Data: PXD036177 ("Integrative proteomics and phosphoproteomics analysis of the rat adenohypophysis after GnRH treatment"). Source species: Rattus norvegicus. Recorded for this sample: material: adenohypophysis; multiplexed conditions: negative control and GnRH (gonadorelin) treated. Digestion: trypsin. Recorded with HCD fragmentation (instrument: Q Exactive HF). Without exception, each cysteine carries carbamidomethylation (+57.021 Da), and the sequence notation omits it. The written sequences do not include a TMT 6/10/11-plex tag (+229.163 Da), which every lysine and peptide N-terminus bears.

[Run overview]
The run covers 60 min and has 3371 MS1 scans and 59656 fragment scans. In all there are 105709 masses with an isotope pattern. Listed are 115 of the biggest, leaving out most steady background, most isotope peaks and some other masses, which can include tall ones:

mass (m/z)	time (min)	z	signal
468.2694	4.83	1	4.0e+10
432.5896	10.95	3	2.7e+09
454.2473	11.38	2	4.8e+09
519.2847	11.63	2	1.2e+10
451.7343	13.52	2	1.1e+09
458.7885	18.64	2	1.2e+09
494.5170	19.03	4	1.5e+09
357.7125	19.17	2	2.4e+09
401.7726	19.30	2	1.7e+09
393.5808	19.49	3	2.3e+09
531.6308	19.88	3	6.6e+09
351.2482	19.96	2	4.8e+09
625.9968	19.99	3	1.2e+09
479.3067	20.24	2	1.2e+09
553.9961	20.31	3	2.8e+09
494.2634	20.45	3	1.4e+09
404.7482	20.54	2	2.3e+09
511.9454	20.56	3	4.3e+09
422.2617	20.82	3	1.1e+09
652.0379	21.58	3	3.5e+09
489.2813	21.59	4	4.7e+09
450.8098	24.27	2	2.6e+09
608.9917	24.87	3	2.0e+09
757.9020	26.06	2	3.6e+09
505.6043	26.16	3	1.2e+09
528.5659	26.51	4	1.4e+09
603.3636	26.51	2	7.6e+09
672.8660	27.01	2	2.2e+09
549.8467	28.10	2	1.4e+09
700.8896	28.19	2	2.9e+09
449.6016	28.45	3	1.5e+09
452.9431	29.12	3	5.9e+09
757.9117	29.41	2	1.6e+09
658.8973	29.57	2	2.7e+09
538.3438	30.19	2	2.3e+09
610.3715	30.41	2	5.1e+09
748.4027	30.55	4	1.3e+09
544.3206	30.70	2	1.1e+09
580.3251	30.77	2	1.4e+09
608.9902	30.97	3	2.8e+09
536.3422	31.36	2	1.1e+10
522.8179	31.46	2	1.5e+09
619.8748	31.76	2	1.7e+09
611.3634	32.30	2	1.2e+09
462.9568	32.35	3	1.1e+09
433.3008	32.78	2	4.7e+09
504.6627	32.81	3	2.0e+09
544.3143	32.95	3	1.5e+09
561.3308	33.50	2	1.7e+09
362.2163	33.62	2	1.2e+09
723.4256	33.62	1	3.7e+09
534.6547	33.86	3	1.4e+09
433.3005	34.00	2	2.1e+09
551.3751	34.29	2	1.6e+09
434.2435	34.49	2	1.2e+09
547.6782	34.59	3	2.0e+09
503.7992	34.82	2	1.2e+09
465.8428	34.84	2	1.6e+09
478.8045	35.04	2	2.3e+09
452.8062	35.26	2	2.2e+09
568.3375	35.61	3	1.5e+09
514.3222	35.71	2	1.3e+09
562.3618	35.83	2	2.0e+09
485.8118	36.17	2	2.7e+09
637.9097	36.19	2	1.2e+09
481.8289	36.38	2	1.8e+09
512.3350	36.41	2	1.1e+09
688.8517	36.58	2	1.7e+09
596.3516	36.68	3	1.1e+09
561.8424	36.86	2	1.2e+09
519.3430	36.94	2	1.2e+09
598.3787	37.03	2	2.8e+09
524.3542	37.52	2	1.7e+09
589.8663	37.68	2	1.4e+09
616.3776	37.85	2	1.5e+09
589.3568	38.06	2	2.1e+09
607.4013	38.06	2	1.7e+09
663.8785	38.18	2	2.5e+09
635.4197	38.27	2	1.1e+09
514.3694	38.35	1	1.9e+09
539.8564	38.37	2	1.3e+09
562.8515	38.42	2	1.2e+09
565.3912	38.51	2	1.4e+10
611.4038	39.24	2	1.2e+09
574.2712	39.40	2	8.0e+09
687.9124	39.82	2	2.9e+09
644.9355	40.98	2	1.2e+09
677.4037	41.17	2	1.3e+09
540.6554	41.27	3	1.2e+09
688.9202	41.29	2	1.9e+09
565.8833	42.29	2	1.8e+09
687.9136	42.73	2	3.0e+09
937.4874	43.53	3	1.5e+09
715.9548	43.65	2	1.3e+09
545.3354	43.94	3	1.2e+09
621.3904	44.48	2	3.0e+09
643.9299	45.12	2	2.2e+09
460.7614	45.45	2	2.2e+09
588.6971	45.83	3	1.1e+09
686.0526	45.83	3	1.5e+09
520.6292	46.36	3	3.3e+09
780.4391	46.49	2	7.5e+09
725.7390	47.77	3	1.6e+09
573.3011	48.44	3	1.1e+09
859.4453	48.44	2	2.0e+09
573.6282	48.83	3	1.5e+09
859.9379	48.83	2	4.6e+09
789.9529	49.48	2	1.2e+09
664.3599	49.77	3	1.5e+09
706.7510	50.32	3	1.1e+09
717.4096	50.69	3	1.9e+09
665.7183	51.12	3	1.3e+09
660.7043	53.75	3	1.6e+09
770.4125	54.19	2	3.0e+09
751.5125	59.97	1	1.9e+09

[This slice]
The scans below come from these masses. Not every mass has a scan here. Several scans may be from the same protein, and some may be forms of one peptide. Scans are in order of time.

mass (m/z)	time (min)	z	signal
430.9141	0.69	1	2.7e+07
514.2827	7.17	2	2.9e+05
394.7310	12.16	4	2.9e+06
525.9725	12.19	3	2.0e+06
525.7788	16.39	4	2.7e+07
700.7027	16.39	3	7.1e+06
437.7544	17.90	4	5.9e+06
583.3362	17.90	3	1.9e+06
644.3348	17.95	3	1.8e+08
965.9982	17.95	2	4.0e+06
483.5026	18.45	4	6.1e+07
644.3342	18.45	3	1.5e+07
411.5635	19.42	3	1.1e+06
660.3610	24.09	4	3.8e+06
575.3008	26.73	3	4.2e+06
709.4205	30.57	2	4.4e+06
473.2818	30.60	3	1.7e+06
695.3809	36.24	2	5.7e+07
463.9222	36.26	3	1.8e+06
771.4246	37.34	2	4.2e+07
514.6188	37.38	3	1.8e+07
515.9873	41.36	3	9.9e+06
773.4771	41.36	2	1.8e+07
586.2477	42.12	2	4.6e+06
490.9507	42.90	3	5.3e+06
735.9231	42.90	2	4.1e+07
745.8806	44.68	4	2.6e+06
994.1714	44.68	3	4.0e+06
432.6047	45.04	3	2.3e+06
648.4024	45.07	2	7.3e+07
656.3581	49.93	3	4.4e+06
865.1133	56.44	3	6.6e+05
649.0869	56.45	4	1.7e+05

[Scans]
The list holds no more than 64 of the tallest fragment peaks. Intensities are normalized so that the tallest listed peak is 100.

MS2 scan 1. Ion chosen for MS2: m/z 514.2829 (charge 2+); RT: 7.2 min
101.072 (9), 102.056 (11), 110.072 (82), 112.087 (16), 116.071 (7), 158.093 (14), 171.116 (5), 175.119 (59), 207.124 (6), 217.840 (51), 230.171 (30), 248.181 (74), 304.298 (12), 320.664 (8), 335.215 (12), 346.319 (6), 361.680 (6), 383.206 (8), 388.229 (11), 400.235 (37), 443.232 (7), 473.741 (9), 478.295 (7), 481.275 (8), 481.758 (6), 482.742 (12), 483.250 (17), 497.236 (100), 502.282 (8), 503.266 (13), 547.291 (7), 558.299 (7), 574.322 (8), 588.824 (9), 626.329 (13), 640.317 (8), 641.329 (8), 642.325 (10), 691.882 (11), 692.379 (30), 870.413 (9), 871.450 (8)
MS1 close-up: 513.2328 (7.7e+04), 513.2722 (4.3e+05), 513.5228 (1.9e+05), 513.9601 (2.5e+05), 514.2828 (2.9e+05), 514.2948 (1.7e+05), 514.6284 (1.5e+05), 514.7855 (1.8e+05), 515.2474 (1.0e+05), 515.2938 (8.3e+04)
Top candidate: no confident match

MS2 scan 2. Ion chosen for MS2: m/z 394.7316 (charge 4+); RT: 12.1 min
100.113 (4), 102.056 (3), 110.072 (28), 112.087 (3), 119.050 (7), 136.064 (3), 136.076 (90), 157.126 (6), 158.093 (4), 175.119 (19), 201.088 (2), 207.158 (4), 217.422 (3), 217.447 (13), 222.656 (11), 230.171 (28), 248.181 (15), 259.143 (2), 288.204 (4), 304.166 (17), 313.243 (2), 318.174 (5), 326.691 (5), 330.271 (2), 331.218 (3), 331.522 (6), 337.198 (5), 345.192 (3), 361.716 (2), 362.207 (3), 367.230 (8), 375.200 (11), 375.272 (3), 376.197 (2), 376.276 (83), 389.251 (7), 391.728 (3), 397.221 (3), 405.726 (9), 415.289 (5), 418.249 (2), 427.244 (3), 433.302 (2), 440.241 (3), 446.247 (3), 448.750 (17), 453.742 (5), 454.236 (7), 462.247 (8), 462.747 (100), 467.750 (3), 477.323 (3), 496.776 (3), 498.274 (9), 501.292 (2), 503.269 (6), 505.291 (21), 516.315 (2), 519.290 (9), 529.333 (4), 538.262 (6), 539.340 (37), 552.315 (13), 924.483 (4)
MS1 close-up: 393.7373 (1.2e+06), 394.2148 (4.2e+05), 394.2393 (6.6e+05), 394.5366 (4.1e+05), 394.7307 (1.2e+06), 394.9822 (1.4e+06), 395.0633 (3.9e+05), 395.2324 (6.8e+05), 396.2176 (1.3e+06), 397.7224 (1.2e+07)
Top candidate: REHASNIYK - 0.99
Protein: CD151 antigen (Cd151, Q9QZA6)
Fragment annotation: 376.276 (y1) | 539.340 (y2) | 326.691 (b3^2+) | 362.207 (b4^2+) | 405.726 (b5^2+) | 924.483 (b6) | 462.747 (b6^2+) | 519.290 (b7^2+) | 418.249 (y5-H2O^2+) | 318.174 (b3-NH3^2+) | 453.742 (b6-H2O^2+) | 454.236 (b6-NH3^2+) | 102.056 (Imm-E) | 110.072 (Imm-H) | 112.087 (Imm-R-NH3) | 136.076 (Imm-Y) | 230.171 (tag ion)

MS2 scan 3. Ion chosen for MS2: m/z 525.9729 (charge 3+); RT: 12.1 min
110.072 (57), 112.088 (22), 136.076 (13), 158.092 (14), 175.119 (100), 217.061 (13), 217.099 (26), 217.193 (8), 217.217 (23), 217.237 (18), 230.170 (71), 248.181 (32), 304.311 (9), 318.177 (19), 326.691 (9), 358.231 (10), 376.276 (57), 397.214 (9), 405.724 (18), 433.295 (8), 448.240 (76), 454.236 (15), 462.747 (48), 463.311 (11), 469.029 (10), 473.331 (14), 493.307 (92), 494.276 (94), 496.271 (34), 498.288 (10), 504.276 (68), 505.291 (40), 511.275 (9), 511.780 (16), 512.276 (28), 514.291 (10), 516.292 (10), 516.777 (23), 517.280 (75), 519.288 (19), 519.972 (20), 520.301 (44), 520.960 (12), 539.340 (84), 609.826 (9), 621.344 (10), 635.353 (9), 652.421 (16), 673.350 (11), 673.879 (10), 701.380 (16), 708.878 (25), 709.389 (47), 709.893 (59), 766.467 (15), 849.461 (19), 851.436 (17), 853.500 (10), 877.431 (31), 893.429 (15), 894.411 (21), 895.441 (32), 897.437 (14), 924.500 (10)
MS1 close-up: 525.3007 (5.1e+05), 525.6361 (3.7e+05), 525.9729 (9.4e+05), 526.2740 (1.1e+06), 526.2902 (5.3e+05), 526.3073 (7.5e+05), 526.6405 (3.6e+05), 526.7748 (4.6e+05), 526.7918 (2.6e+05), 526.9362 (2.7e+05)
Same neutral mass as scan 2, at another charge and at about the same time. Shared peaks include scan 2's b3^2+, b5^2+, b6^2+, b7^2+, y1 and y2.
Top candidate: REHASNIYK - 0.99
Protein: CD151 antigen (Cd151, Q9QZA6)
Fragment annotation: 376.276 (y1) | 539.340 (y2) | 652.421 (y3) | 766.467 (y4) | 853.500 (y5) | 326.691 (b3^2+) | 405.724 (b5^2+) | 462.747 (b6^2+) | 519.288 (b7^2+) | 498.288 (b2-NH3) | 635.353 (b3-NH3) | 318.177 (b3-NH3^2+) | 397.214 (b5-NH3^2+) | 454.236 (b6-NH3^2+) | 519.972 (prec-H2O^3+) | 520.301 (prec-NH3^3+) | 110.072 (Imm-H) | 112.088 (Imm-R-NH3) | 136.076 (Imm-Y) | 230.170 (tag ion)

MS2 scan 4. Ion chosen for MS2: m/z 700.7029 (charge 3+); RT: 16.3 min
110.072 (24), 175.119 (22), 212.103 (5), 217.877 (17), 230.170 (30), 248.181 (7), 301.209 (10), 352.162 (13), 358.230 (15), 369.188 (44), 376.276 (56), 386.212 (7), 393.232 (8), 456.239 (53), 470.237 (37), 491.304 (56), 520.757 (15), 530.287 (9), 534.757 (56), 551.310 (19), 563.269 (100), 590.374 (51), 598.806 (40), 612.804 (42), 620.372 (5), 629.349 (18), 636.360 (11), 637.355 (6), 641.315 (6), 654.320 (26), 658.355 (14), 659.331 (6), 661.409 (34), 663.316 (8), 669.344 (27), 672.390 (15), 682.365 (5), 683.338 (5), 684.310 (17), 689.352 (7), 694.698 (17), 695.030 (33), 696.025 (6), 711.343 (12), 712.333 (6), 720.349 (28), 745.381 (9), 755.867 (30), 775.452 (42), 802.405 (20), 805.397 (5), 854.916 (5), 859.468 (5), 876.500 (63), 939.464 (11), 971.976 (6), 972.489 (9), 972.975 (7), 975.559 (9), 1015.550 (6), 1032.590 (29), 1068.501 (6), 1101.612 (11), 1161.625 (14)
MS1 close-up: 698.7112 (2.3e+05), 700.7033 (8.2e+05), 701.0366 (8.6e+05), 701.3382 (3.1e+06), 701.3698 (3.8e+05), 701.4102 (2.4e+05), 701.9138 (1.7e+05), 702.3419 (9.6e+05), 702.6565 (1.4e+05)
Top candidate: YHQSGHEGVTNAVDK - 0.99
Protein: CD151 antigen (Cd151, Q9QZA6)
Fragment annotation: 376.276 (y1) | 491.304 (y2) | 590.374 (y3) | 661.409 (y4) | 775.452 (y5) | 876.500 (y6) | 975.559 (y7) | 1032.590 (y8) | 1161.625 (y9) | 393.232 (b1) | 530.287 (b2) | 658.355 (b3) | 745.381 (b4) | 802.405 (b5) | 939.464 (b6) | 470.237 (b6^2+) | 1068.501 (b7) | 534.757 (b7^2+) | 563.269 (b8^2+) | 612.804 (b9^2+) | 720.349 (b11^2+) | 755.867 (b12^2+) | 805.397 (b13^2+) | 859.468 (y6-NH3) | 654.320 (b10-H2O^2+) | 711.343 (b11-H2O^2+) | 694.698 (prec-H2O^3+) | 695.030 (prec-NH3^3+) | 110.072 (Imm-H) | 230.170 (tag ion)

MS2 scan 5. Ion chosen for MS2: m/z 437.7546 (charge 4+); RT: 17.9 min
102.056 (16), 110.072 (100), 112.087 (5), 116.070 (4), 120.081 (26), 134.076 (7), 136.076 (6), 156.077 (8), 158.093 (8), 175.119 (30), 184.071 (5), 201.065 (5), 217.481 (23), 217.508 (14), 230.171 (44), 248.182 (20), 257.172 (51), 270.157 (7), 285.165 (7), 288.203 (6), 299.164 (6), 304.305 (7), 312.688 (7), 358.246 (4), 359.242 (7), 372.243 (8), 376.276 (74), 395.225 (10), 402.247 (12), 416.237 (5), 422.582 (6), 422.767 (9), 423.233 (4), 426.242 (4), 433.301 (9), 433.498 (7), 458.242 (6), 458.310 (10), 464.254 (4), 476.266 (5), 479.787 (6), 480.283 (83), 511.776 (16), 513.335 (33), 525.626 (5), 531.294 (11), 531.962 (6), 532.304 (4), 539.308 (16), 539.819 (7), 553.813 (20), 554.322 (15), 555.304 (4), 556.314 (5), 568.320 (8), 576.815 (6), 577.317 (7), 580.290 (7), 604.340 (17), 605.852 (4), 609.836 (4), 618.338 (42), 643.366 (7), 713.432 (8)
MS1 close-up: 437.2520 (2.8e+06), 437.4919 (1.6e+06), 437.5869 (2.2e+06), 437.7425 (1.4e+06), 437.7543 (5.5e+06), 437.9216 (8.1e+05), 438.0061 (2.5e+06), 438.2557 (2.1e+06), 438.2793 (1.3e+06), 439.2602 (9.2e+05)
Top candidate: KQEDFEHK - 0.99
Protein: Protein KRI1 homolog (Kri1, A0A0G2JXS2)
Fragment annotation: 376.276 (y1) | 513.335 (y2) | 257.172 (y2^2+) | 395.225 (y4^2+) | 358.246 (b2^2+) | 422.767 (b3^2+) | 480.283 (b4^2+) | 553.813 (b5^2+) | 618.338 (b6^2+) | 458.242 (b7^3+) | 312.688 (y3-H2O^2+) | 433.498 (prec-NH3^4+) | 102.056 (Imm-E) | 110.072 (Imm-H) | 120.081 (Imm-F) | 230.171 (tag ion)

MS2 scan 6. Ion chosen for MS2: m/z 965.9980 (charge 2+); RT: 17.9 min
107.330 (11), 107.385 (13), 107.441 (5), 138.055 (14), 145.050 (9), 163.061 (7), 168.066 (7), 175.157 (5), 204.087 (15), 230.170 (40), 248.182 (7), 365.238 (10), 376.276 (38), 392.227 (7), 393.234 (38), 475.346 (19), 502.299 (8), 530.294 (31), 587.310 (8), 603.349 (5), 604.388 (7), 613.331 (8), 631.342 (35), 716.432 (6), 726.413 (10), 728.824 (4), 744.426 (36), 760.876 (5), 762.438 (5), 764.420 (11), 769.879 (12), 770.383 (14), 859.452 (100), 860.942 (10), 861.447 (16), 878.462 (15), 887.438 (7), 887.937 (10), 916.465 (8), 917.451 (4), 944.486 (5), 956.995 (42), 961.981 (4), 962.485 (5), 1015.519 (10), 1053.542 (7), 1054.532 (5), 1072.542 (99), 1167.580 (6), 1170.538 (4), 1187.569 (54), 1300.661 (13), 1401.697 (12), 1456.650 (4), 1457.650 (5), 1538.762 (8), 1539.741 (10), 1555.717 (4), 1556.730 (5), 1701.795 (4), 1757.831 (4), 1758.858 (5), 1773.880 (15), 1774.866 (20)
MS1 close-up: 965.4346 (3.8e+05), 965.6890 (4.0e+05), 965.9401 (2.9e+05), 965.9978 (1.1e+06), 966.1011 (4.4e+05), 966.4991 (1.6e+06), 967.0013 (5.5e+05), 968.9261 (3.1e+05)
Top candidate: YHTIN(deam)GHNCEVK - 0.99
Protein: Heterogeneous nuclear ribonucleoprotein A3 (Hnrnpa3, Q6URK4)
Fragment annotation: 376.276 (y1) | 475.346 (y2) | 604.388 (y3) | 764.420 (y4) | 878.462 (y5) | 1015.519 (y6) | 1072.542 (y7) | 1187.569 (y8) | 1300.661 (y9) | 1401.697 (y10) | 1538.762 (y11) | 769.879 (y11^2+) | 393.234 (b1) | 530.294 (b2) | 631.342 (b3) | 744.426 (b4) | 859.452 (b5) | 916.465 (b6) | 1053.542 (b7) | 1167.580 (b8) | 1456.650 (b10) | 728.824 (b10^2+) | 1555.717 (b11) | 1054.532 (y7-H2O) | 1170.538 (y8-NH3) | 760.876 (y11-H2O^2+) | 613.331 (b3-H2O) | 726.413 (b4-H2O) | 365.238 (a1) | 502.299 (a2) | 603.349 (a3) | 716.432 (a4) | 956.995 (prec-H2O^2+) | 230.170 (tag ion) | 770.383 (y11^2+ 13C) | 1457.650 (b10 13C) | 1556.730 (b11 13C)

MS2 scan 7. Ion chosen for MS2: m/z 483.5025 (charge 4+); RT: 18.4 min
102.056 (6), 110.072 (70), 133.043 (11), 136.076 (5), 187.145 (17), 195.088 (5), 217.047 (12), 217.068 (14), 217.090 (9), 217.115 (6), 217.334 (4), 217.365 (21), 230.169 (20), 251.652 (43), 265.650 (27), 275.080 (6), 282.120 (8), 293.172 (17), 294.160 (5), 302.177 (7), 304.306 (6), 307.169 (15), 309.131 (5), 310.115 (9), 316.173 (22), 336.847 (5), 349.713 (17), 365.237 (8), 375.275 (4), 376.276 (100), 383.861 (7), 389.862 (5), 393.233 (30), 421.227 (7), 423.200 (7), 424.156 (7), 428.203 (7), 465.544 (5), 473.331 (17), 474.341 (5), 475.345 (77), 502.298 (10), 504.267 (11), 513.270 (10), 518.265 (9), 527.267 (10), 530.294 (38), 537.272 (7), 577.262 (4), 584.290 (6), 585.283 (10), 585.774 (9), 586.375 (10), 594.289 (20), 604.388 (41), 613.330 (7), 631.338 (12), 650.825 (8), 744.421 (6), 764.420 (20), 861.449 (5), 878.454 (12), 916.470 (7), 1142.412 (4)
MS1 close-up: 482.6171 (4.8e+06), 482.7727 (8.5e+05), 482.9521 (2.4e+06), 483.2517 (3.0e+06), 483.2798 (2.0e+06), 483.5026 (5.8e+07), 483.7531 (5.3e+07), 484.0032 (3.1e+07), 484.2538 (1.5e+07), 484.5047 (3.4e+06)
The same neutral mass as scan 6, in a different charge state and at about the same time. Recurring here: that scan's b3, b4, b6, y1, y2, y3, y4 and y5.
Top candidate: YHTIN(deam)GHNCEVK - 0.95
Protein: Heterogeneous nuclear ribonucleoprotein A3 (Hnrnpa3, Q6URK4)
Fragment annotation: 376.276 (y1) | 475.345 (y2) | 604.388 (y3) | 764.420 (y4) | 878.454 (y5) | 594.289 (y8^2+) | 650.825 (y9^2+) | 393.233 (b1) | 530.294 (b2) | 265.650 (b2^2+) | 631.338 (b3) | 316.173 (b3^2+) | 744.421 (b4) | 916.470 (b6) | 527.267 (b7^2+) | 584.290 (b8^2+) | 389.862 (b8^3+) | 586.375 (y3-H2O) | 585.283 (y8-H2O^2+) | 585.774 (y8-NH3^2+) | 613.330 (b3-H2O) | 307.169 (b3-H2O^2+) | 421.227 (b5-H2O^2+) | 518.265 (b7-H2O^2+) | 365.237 (a1) | 502.298 (a2) | 195.088 (internal GH) | 275.080 (internal NC) | 309.131 (internal GHN) | 310.115 (internal N(deam)GH) | 423.200 (internal IN(deam)GH) | 424.156 (internal N(deam)GHN) | 102.056 (Imm-E) | 110.072 (Imm-H) | 133.043 (Imm-C(cam)) | 136.076 (Imm-Y) | 230.169 (tag ion)

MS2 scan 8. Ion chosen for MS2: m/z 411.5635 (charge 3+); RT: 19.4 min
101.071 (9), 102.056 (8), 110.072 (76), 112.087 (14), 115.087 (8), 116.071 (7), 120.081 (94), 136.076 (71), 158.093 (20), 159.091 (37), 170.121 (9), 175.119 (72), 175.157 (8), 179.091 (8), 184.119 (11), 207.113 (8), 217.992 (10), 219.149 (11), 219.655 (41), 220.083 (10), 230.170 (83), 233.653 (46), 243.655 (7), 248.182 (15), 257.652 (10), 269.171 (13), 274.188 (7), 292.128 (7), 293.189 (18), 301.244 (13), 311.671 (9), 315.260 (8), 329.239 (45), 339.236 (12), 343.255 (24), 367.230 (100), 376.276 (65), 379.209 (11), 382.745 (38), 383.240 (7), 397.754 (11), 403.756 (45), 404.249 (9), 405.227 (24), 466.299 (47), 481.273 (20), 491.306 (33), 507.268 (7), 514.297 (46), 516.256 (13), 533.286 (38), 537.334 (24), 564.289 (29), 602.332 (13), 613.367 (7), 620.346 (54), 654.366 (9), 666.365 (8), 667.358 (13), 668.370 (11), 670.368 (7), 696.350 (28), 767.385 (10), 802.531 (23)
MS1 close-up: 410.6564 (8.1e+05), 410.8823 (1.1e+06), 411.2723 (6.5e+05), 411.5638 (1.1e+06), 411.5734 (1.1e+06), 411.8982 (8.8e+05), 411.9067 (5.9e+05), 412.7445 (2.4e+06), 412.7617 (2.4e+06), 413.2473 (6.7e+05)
Top candidate: VHAYQMVR - 0.99
Protein: DNA mismatch repair protein Mlh1 (Mlh1, P97679)
Fragment annotation: 175.119 (y1) | 274.188 (y2) | 405.227 (y3) | 533.286 (y4) | 696.350 (y5) | 767.385 (y6) | 329.239 (b1) | 466.299 (b2) | 233.653 (b2^2+) | 537.334 (b3) | 269.171 (b3^2+) | 158.093 (y1-NH3) | 516.256 (y4-NH3) | 301.244 (a1) | 101.071 (Imm-Q) | 110.072 (Imm-H) | 112.087 (Imm-R-NH3) | 136.076 (Imm-Y) | 230.170 (tag ion)

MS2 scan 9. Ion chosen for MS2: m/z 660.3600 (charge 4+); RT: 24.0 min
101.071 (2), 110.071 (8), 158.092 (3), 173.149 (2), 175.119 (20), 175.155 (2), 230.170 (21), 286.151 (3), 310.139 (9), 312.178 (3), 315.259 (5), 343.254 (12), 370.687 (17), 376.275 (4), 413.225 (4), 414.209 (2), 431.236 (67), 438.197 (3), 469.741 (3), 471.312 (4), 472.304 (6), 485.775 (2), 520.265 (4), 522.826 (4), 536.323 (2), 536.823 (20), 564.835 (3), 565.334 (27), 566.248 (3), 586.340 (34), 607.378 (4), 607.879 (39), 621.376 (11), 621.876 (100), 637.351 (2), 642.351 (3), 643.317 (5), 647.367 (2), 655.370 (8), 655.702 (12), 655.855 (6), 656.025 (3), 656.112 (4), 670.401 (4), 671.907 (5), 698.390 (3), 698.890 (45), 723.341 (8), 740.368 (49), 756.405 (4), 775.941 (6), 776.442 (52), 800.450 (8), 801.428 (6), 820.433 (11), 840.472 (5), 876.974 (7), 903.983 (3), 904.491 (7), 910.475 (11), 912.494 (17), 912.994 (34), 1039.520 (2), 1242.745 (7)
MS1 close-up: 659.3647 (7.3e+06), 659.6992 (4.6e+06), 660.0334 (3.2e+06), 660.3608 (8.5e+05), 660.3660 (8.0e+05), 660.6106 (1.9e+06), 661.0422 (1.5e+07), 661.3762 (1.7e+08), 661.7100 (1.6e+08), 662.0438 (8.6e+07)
Top candidate: EEELAHTPCPEKPASQK - 0.90
Protein: Protein KRI1 homolog (Kri1, A0A0G2JXS2)
Fragment annotation: 376.275 (y1) | 671.907 (y8^2+) | 800.450 (y10^2+) | 469.741 (b6^2+) | 1039.520 (b7) | 520.265 (b7^2+) | 655.855 (prec-H2O^4+) | 101.071 (Imm-Q) | 110.071 (Imm-H) | 230.170 (tag ion) | 656.112 (prec-H2O^4+ 13C)

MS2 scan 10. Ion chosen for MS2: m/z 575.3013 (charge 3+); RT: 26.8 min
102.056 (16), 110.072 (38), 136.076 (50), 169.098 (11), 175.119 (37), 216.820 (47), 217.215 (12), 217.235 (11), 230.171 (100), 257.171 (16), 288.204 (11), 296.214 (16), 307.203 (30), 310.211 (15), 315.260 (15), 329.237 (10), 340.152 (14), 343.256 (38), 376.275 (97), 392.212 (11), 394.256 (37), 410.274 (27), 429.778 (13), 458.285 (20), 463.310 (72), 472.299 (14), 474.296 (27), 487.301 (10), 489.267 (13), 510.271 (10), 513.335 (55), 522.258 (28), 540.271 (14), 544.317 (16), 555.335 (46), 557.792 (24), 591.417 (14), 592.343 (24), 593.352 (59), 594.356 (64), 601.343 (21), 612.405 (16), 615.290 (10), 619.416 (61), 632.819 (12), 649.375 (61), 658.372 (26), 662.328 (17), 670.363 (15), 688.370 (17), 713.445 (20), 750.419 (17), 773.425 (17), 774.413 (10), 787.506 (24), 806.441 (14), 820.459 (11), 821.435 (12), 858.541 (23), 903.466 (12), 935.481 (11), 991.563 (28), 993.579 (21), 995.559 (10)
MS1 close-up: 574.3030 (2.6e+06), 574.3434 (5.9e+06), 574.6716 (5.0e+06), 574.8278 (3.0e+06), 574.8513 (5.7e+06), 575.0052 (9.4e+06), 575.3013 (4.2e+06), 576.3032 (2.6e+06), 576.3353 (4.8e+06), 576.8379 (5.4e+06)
Top candidate: LEESTNYNQQLR - 0.99
Protein: Coiled coil domain containing 88A (Ccdc88a, A0ABK0LW68)
Fragment annotation: 175.119 (y1) | 288.204 (y2) | 544.317 (y4) | 658.372 (y5) | 821.435 (y6) | 935.481 (y7) | 343.256 (b1) | 472.299 (b2) | 601.343 (b3) | 688.370 (b4) | 903.466 (b6) | 670.363 (b4-H2O) | 315.260 (a1) | 102.056 (Imm-E) | 136.076 (Imm-Y) | 230.171 (tag ion)

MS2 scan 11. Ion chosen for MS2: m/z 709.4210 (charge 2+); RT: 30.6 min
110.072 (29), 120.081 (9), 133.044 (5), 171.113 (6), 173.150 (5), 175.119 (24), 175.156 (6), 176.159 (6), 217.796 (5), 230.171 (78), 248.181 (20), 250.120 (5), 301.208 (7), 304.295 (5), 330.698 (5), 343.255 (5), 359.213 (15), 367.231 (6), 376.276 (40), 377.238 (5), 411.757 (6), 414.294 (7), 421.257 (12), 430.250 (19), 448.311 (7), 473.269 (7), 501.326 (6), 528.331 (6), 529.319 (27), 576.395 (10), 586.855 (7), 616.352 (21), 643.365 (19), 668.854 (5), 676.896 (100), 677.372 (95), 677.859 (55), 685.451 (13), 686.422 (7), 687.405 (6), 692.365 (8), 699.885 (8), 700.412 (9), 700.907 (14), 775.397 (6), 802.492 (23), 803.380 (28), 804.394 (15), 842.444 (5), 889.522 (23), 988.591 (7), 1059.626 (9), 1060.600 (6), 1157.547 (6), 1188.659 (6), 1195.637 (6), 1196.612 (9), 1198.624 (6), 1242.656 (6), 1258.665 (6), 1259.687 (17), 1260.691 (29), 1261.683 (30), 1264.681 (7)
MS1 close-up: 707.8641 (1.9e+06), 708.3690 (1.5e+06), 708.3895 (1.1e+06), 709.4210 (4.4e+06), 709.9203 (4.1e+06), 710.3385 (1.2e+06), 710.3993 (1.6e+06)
Top candidate: EAVSPESLK - 0.99
Protein: Synaptotagmin-4 (Syt4, P50232)
Fragment annotation: 376.276 (y1) | 576.395 (y3) | 802.492 (y5) | 889.522 (y6) | 988.591 (y7) | 1059.626 (y8) | 359.213 (b1) | 430.250 (b2) | 529.319 (b3) | 616.352 (b4) | 842.444 (b6) | 501.326 (a3) | 700.412 (prec-H2O^2+) | 700.907 (prec-NH3^2+) | 230.171 (tag ion)

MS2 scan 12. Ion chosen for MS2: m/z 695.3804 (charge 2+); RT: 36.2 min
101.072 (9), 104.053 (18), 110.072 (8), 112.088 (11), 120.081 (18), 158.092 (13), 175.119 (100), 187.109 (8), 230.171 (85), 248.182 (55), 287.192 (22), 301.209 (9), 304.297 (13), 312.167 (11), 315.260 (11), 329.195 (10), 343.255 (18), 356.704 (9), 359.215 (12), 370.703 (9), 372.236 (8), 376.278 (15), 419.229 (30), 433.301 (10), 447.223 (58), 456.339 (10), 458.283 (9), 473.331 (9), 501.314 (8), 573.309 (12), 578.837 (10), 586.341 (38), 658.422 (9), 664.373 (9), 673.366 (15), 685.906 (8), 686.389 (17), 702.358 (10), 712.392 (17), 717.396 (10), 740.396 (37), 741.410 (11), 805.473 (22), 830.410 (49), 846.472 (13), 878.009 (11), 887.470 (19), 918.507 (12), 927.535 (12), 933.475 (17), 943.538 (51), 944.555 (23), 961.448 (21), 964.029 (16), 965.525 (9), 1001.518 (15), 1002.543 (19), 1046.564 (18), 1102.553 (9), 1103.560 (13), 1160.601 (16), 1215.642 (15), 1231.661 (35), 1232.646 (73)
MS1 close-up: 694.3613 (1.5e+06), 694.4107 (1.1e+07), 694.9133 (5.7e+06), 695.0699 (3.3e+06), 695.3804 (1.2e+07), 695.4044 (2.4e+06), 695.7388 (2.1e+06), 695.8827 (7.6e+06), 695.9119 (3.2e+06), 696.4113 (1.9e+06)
Top candidate: GCPPVFNTLR - 0.99
Protein: N(alpha)-acetyltransferase 15, NatA auxiliary subunit (Naa15, D3ZD89)
Fragment annotation: 175.119 (y1) | 943.538 (y8) | 1103.560 (y9) | 287.192 (b1) | 447.223 (b2) | 740.396 (b5) | 887.470 (b6) | 1001.518 (b7) | 1102.553 (b8) | 1215.642 (b9) | 158.092 (y1-NH3) | 419.229 (a2) | 112.088 (Imm-R-NH3) | 120.081 (Imm-F) | 230.171 (tag ion)

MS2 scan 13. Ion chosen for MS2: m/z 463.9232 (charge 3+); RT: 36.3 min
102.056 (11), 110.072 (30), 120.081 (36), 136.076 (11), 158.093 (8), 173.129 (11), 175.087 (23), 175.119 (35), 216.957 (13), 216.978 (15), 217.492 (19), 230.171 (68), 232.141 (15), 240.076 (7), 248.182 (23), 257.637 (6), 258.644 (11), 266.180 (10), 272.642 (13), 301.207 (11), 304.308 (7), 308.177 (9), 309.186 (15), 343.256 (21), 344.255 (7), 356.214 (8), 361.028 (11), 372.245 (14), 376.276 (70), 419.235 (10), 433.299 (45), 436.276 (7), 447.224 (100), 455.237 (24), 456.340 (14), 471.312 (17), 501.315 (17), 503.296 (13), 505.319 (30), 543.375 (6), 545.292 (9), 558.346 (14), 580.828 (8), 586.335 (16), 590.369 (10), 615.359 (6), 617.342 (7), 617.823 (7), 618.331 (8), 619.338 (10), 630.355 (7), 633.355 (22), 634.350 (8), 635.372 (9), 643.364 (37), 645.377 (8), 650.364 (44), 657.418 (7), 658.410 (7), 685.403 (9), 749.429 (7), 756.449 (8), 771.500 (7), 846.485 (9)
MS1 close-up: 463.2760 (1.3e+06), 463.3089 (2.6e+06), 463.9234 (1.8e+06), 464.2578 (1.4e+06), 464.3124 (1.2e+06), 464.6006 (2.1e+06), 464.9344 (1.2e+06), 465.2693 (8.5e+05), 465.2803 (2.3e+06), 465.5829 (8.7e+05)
Top candidate: GCPPVFNTLR - 0.99
Protein: N(alpha)-acetyltransferase 15, NatA auxiliary subunit (Naa15, D3ZD89)
Fragment annotation: 175.119 (y1) | 503.296 (y4) | 650.364 (y5) | 749.429 (y6) | 846.485 (y7) | 447.224 (b2) | 158.093 (y1-NH3) | 120.081 (Imm-F) | 230.171 (tag ion)
Likely also present: IISNTENLVR, charge 3, m/z 463.28; its peaks: 456.340 (b2) | 501.315 (y4) | 543.375 (b3) | 630.355 (y5) | 657.418 (b4)

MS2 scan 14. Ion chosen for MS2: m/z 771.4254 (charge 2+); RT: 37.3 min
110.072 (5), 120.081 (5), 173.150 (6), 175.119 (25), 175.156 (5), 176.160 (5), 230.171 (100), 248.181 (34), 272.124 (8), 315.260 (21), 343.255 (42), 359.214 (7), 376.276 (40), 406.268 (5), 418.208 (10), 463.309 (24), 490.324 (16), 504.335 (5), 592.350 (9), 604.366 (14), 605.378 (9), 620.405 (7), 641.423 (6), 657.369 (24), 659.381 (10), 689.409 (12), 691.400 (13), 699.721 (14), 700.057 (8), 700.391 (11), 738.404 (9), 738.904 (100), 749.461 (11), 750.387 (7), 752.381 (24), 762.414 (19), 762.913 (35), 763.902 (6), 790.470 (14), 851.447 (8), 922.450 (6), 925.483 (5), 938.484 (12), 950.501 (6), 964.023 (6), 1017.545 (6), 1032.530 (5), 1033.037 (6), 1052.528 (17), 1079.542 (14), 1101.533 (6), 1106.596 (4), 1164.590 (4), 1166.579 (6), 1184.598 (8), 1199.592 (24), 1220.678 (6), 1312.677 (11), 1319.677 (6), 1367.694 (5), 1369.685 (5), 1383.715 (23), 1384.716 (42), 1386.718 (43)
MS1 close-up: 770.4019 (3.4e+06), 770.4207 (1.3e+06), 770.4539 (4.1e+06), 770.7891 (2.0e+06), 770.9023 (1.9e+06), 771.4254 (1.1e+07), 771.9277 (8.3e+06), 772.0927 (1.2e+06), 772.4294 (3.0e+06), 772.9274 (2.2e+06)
Top candidate: LFNSVCESK - 0.99
Protein: N(alpha)-acetyltransferase 15, NatA auxiliary subunit (Naa15, D3ZD89)
Fragment annotation: 376.276 (y1) | 463.309 (y2) | 592.350 (y3) | 752.381 (y4) | 851.447 (y5) | 938.484 (y6) | 1052.528 (y7) | 1199.592 (y8) | 343.255 (b1) | 490.324 (b2) | 604.366 (b3) | 691.400 (b4) | 790.470 (b5) | 950.501 (b6) | 1079.542 (b7) | 1166.579 (b8) | 315.260 (a1) | 762.414 (prec-H2O^2+) | 762.913 (prec-NH3^2+) | 120.081 (Imm-F) | 230.171 (tag ion)

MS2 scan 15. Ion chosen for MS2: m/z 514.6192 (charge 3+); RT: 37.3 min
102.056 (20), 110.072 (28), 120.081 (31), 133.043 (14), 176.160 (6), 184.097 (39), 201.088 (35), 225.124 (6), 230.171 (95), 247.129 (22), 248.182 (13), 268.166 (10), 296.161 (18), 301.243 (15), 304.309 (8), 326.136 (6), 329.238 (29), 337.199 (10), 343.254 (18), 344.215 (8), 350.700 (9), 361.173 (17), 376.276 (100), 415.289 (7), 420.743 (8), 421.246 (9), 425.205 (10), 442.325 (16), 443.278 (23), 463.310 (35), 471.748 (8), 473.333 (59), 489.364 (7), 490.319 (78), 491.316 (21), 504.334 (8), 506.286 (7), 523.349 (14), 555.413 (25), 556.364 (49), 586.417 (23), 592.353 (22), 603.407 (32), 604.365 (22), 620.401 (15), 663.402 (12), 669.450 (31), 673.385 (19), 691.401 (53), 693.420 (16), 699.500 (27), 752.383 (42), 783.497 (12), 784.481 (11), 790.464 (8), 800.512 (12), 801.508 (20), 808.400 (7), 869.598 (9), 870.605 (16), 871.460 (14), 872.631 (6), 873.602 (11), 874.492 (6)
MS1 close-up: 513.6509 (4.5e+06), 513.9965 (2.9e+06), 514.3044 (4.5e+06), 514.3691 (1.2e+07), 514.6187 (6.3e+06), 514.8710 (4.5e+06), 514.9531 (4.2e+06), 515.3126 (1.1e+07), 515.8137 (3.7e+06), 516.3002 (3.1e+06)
The same neutral mass as scan 14, in a different charge state and at about the same time. Recurring here: that scan's b2, b3, b4, b5, y1, y2, y3 and y4.
Top candidate: LFNSVCESK - 0.99
Protein: N(alpha)-acetyltransferase 15, NatA auxiliary subunit (Naa15, D3ZD89)
Fragment annotation: 376.276 (y1) | 463.310 (y2) | 592.353 (y3) | 752.383 (y4) | 343.254 (b1) | 490.319 (b2) | 604.365 (b3) | 691.401 (b4) | 790.464 (b5) | 673.385 (b4-H2O) | 663.402 (a4) | 102.056 (Imm-E) | 120.081 (Imm-F) | 133.043 (Imm-C(cam)) | 230.171 (tag ion)

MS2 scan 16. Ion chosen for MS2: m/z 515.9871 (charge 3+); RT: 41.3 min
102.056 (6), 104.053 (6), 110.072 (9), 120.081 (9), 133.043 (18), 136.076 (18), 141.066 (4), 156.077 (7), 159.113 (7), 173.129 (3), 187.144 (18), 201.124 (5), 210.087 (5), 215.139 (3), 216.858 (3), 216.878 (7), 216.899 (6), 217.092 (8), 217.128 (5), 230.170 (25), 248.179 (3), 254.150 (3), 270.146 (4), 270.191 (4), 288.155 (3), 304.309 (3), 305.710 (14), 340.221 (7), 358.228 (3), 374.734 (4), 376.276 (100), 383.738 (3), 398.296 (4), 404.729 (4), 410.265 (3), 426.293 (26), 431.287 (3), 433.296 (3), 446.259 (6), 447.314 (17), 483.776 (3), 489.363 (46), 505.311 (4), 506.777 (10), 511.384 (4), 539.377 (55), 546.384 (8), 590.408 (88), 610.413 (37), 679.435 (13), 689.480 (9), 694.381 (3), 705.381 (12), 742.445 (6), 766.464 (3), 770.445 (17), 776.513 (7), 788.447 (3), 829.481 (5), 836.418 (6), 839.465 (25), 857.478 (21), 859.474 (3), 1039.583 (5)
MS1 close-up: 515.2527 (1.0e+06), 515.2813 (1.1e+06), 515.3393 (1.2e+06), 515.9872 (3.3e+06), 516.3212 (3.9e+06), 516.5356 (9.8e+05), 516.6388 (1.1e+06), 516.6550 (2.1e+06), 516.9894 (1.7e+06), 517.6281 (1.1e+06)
Top candidate: PVIACSVTIK - 0.99
Protein: NHP2-like protein 1 (Snu13, P55770)
Fragment annotation: 376.276 (y1) | 489.363 (y2) | 590.408 (y3) | 689.480 (y4) | 776.513 (y5) | 426.293 (b2) | 539.377 (b3) | 610.413 (b4) | 770.445 (b5) | 857.478 (b6) | 839.465 (b6-H2O) | 1039.583 (b8-H2O) | 398.296 (a2) | 511.384 (a3) | 742.445 (a5) | 829.481 (a6) | 173.129 (internal VT-CO) | 187.144 (internal TI-CO) | 201.124 (internal VT) | 215.139 (internal TI) | 270.146 (internal SVT-H2O) | 288.155 (internal SVT) | 133.043 (Imm-C(cam)) | 230.170 (tag ion)

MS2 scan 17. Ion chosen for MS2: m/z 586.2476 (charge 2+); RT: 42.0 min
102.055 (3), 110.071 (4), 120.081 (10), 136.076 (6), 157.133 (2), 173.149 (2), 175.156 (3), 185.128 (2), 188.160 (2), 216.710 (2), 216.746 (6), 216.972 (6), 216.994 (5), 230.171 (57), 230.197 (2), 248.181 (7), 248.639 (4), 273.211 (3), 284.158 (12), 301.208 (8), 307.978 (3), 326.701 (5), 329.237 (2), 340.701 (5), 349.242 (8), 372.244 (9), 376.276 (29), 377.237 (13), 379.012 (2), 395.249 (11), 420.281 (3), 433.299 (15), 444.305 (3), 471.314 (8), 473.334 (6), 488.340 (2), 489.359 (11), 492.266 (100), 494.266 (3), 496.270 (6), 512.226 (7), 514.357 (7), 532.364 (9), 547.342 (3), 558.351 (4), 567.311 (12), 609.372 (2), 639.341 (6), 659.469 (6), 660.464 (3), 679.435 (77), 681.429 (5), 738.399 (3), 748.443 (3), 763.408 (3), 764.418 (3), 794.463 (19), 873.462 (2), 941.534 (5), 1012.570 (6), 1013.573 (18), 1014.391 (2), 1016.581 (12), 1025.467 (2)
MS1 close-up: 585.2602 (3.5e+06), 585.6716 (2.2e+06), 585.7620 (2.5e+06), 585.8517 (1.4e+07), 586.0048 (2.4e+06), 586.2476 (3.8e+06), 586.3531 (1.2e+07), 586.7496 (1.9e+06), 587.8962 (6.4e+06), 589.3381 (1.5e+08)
Top candidate: no peptide assigned

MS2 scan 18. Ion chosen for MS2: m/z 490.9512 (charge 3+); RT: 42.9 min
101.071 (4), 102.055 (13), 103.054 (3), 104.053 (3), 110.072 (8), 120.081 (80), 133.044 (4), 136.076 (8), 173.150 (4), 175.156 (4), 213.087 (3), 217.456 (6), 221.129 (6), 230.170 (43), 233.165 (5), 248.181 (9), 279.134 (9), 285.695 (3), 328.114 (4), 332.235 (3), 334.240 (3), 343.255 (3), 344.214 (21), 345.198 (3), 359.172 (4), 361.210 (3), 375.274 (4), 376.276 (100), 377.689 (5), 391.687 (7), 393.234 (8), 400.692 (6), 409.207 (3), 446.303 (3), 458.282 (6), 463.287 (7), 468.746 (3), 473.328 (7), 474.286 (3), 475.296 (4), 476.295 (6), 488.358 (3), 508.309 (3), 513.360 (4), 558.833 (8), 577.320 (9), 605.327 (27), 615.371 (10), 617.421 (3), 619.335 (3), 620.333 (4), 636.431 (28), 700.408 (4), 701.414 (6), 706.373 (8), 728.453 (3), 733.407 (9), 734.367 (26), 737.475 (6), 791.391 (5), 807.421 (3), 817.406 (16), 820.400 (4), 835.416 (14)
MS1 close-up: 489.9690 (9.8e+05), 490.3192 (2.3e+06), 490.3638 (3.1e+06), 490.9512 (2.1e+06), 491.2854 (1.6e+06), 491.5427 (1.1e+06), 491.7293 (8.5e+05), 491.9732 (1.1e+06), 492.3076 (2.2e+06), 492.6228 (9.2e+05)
Top candidate: NFNETFLK - 0.99
Protein: N(alpha)-acetyltransferase 15, NatA auxiliary subunit (Naa15, D3ZD89)
Fragment annotation: 376.276 (y1) | 636.431 (y3) | 737.475 (y4) | 344.214 (b1) | 605.327 (b3) | 734.367 (b4) | 835.416 (b5) | 817.406 (b5-H2O) | 463.287 (a2) | 706.373 (a4) | 807.421 (a5) | 102.055 (Imm-E) | 120.081 (Imm-F) | 230.170 (tag ion)

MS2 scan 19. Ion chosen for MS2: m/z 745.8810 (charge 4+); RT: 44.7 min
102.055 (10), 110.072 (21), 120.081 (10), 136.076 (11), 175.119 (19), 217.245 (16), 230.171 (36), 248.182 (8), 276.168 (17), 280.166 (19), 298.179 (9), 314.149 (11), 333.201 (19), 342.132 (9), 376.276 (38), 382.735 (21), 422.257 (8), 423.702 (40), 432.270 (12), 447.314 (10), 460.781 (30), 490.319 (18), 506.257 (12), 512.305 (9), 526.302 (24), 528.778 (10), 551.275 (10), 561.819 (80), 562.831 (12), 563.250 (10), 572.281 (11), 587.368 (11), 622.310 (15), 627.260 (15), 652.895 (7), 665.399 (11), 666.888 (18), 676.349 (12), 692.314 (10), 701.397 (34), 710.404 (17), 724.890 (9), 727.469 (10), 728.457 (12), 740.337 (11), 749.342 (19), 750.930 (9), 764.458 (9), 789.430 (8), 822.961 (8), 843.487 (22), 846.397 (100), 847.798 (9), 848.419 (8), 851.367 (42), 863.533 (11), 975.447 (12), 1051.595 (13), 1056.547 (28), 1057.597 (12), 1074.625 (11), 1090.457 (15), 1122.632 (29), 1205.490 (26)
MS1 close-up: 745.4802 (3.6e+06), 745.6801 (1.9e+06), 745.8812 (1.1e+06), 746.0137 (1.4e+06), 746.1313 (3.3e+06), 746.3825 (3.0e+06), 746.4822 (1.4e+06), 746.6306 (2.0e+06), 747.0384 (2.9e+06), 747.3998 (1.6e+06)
Top candidate: LGQHVVGMAPLSVGSLDDEPGGETETR - 0.99
Protein: Elongation factor Ts, mitochondrial (Tsfm, Q9QYU2)
Fragment annotation: 175.119 (y1) | 276.168 (y2) | 506.257 (y4) | 749.342 (y7) | 846.397 (y8) | 423.702 (y8^2+) | 975.447 (y9) | 1090.457 (y10) | 1205.490 (y11) | 665.399 (b4) | 333.201 (b4^2+) | 764.458 (b5) | 382.735 (b5^2+) | 863.533 (b6) | 432.270 (b6^2+) | 460.781 (b7^2+) | 1051.595 (b8) | 526.302 (b8^2+) | 1122.632 (b9) | 561.819 (b9^2+) | 666.888 (b11^2+) | 710.404 (b12^2+) | 701.397 (b12-H2O^2+) | 750.930 (b13-H2O^2+) | 822.961 (b15-H2O^2+) | 280.166 (internal PLS-H2O) | 298.179 (internal PLS) | 342.132 (internal DEP) | 102.055 (Imm-E) | 110.072 (Imm-H) | 230.171 (tag ion)

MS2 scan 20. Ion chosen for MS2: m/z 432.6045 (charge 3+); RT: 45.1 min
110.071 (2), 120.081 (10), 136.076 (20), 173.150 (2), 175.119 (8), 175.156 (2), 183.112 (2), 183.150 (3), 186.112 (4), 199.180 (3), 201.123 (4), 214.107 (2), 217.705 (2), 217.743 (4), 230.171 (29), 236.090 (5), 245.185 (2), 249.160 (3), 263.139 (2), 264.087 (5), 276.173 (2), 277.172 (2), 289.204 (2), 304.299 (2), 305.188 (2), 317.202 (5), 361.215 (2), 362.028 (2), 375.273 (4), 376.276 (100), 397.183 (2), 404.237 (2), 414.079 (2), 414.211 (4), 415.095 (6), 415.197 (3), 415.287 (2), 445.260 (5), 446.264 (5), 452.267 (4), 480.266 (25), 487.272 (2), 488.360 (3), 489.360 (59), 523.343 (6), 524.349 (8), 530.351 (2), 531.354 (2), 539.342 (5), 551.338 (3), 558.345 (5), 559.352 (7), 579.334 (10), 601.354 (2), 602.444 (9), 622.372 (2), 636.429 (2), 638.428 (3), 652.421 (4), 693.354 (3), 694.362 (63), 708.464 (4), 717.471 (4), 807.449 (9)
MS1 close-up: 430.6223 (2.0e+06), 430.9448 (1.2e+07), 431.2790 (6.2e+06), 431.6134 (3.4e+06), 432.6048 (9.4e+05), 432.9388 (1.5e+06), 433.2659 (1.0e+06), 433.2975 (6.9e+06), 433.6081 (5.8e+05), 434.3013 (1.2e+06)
Top candidate: SYVDLLK - 0.99
Protein: N(alpha)-acetyltransferase 15, NatA auxiliary subunit (Naa15, D3ZD89)
Fragment annotation: 376.276 (y1) | 489.360 (y2) | 245.185 (y2^2+) | 602.444 (y3) | 717.471 (y4) | 317.202 (b1) | 480.266 (b2) | 579.334 (b3) | 694.362 (b4) | 807.449 (b5) | 289.204 (a1) | 452.267 (a2) | 551.338 (a3) | 263.139 (internal YV) | 136.076 (Imm-Y) | 230.171 (tag ion)

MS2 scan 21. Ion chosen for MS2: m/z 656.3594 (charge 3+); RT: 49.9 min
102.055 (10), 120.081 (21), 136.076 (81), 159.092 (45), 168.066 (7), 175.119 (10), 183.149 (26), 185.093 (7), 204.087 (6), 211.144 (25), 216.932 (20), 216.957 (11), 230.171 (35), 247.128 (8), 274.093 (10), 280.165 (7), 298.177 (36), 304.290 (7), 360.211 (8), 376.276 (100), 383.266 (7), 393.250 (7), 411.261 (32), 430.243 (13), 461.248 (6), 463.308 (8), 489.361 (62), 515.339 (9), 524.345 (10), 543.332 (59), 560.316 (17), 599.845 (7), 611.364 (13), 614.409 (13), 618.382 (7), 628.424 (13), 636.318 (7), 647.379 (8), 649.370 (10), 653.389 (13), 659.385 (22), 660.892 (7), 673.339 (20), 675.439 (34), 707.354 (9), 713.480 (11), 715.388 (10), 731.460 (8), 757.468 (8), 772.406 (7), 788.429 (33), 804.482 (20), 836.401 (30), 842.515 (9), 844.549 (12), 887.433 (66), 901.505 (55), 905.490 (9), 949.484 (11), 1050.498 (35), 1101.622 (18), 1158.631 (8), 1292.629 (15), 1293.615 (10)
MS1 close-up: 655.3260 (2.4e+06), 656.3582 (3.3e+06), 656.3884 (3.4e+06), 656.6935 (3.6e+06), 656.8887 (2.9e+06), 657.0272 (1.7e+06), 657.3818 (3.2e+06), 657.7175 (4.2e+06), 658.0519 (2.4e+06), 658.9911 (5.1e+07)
Top candidate: AQEDVDYLEWLK - 0.99
Protein: Protein KRI1 homolog (Kri1, A0A0G2JXS2)
Fragment annotation: 376.276 (y1) | 489.361 (y2) | 675.439 (y3) | 804.482 (y4) | 673.339 (b4) | 772.406 (b5) | 887.433 (b6) | 1050.498 (b7) | 1292.629 (b9) | 411.261 (b2-H2O) | 102.055 (Imm-E) | 136.076 (Imm-Y) | 159.092 (Imm-W) | 230.171 (tag ion)

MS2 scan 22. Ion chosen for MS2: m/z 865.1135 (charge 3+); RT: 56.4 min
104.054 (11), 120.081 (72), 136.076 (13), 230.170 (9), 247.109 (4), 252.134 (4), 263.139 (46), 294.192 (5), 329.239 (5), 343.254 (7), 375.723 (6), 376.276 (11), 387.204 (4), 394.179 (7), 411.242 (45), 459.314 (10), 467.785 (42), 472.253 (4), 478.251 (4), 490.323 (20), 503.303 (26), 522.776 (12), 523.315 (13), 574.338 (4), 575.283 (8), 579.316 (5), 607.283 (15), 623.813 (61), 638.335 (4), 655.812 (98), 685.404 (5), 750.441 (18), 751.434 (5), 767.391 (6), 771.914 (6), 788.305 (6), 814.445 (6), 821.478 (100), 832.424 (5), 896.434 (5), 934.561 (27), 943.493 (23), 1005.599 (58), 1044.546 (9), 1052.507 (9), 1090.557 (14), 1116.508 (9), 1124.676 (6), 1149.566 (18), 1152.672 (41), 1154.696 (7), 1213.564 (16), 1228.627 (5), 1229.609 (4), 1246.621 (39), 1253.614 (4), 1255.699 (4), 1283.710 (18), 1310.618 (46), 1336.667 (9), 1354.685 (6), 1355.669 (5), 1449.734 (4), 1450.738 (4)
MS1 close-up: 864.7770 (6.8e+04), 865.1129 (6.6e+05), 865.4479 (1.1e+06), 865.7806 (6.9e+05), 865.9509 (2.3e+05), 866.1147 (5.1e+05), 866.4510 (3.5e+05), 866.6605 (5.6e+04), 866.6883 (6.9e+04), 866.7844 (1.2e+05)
Top candidate: LFPYALAFMPPGYEEDM(ox)K - 0.99
Protein: N(alpha)-acetyltransferase 15, NatA auxiliary subunit (Naa15, D3ZD89)
Fragment annotation: 376.276 (y1) | 523.315 (y2) | 638.335 (y3) | 767.391 (y4) | 896.434 (y5) | 1116.508 (y7) | 1213.564 (y8) | 607.283 (y8^2+) | 1310.618 (y9) | 655.812 (y9^2+) | 1052.507 (y16^2+) | 343.254 (b1) | 490.323 (b2) | 750.441 (b4) | 821.478 (b5) | 934.561 (b6) | 1005.599 (b7) | 1152.672 (b8) | 1283.710 (b9) | 459.314 (y2-CH4SO) | 574.338 (y3-CH4SO) | 832.424 (y5-CH4SO) | 1149.566 (y8-CH4SO) | 575.283 (y8-CH4SO^2+) | 1246.621 (y9-CH4SO) | 623.813 (y9-CH4SO^2+) | 1124.676 (a8) | 252.134 (internal PPG) | 104.054 (Imm-M) | 120.081 (Imm-F) | 136.076 (Imm-Y) | 230.170 (tag ion)

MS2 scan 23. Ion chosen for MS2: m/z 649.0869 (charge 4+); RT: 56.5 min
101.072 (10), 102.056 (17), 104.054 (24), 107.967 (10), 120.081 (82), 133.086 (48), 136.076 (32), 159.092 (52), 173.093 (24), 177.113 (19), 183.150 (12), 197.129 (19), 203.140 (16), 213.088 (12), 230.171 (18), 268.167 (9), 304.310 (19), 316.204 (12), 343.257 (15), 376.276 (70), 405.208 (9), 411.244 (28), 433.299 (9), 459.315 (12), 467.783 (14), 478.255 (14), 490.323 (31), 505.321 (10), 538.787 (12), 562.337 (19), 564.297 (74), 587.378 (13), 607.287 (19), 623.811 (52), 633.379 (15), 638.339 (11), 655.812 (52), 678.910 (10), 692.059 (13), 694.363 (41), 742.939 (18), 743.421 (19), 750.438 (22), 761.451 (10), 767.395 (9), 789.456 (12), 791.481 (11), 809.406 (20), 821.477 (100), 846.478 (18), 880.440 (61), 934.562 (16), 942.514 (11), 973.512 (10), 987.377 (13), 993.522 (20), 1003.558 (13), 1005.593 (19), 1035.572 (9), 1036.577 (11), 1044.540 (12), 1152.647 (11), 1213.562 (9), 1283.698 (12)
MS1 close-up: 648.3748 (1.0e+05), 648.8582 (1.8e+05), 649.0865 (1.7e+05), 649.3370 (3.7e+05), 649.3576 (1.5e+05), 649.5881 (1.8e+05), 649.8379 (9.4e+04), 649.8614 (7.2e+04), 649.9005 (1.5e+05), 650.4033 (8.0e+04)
The same neutral mass as scan 22, in a different charge state and at about the same time. The peaks in common include that scan's b6, b7, b9, y1, y3, y8, y8^2+ and y9^2+.
Top candidate: LFPYALAFMPPGYEEDM(ox)K - 0.99
Protein: N(alpha)-acetyltransferase 15, NatA auxiliary subunit (Naa15, D3ZD89)
Fragment annotation: 376.276 (y1) | 638.339 (y3) | 1213.562 (y8) | 607.287 (y8^2+) | 655.812 (y9^2+) | 343.257 (b1) | 490.323 (b2) | 587.378 (b3) | 750.438 (b4) | 821.477 (b5) | 934.562 (b6) | 1005.593 (b7) | 1283.698 (b9) | 459.315 (y2-CH4SO) | 623.811 (y9-CH4SO^2+) | 102.056 (Imm-E) | 104.054 (Imm-M) | 120.081 (Imm-F) | 136.076 (Imm-Y) | 230.171 (tag ion)

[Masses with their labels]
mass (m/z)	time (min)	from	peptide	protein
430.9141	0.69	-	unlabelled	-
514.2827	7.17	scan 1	unlabelled	-
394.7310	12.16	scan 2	REHASNIYK	Cd151
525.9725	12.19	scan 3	REHASNIYK	Cd151
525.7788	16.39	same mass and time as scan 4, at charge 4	YHQSGHEGVTNAVDK	Cd151
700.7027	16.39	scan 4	YHQSGHEGVTNAVDK	Cd151
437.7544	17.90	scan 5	KQEDFEHK	Kri1
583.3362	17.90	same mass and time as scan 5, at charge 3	KQEDFEHK	Kri1
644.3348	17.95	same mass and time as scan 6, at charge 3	YHTIN(deam)GHNCEVK	Hnrnpa3
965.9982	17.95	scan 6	YHTIN(deam)GHNCEVK	Hnrnpa3
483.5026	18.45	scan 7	YHTIN(deam)GHNCEVK	Hnrnpa3
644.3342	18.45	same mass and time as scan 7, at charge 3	YHTIN(deam)GHNCEVK	Hnrnpa3
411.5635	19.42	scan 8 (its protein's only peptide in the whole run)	VHAYQMVR	Mlh1 (rests on one peptide)
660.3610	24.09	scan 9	EEELAHTPCPEKPASQK	Kri1
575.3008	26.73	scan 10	LEESTNYNQQLR	Ccdc88a
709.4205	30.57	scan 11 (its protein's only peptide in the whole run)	EAVSPESLK	Syt4 (rests on one peptide)
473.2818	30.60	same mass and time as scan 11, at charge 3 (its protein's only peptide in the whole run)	EAVSPESLK	Syt4 (rests on one peptide)
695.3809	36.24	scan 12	GCPPVFNTLR	Naa15
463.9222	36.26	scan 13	GCPPVFNTLR	Naa15
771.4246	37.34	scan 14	LFNSVCESK	Naa15
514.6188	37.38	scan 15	LFNSVCESK	Naa15
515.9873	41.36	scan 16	PVIACSVTIK	Snu13
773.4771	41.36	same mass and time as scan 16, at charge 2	PVIACSVTIK	Snu13
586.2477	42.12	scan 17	unlabelled	-
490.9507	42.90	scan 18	NFNETFLK	Naa15
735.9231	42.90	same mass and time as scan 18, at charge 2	NFNETFLK	Naa15
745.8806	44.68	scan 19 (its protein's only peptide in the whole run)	LGQHVVGMAPLSVGSLDDEPGGETETR	Tsfm (rests on one peptide)
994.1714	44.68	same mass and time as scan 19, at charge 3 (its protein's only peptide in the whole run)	LGQHVVGMAPLSVGSLDDEPGGETETR	Tsfm (rests on one peptide)
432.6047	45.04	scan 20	SYVDLLK	Naa15
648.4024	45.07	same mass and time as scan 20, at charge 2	SYVDLLK	Naa15
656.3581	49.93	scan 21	AQEDVDYLEWLK	Kri1
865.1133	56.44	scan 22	LFPYALAFMPPGYEEDM(ox)K	Naa15
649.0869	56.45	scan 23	LFPYALAFMPPGYEEDM(ox)K	Naa15

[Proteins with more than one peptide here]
- Scans 2, 3 and 4: 2 peptides of CD151 antigen (Cd151, Q9QZA6). These scans cover residues 134-148 and 195-203 of its 253 residues.
- Scans 5, 9 and 21: 3 peptides of Protein KRI1 homolog (Kri1, A0A0G2JXS2). These scans cover residues 198-209, 286-293 and 631-647 of its 698 residues.
- Scans 12, 13, 14, 15, 18, 20, 22 and 23: 5 peptides of N(alpha)-acetyltransferase 15, NatA auxiliary subunit (Naa15, D3ZD89). These scans cover residues 321-330, 537-543, 715-723, 748-755 and 830-847 of its 865 residues.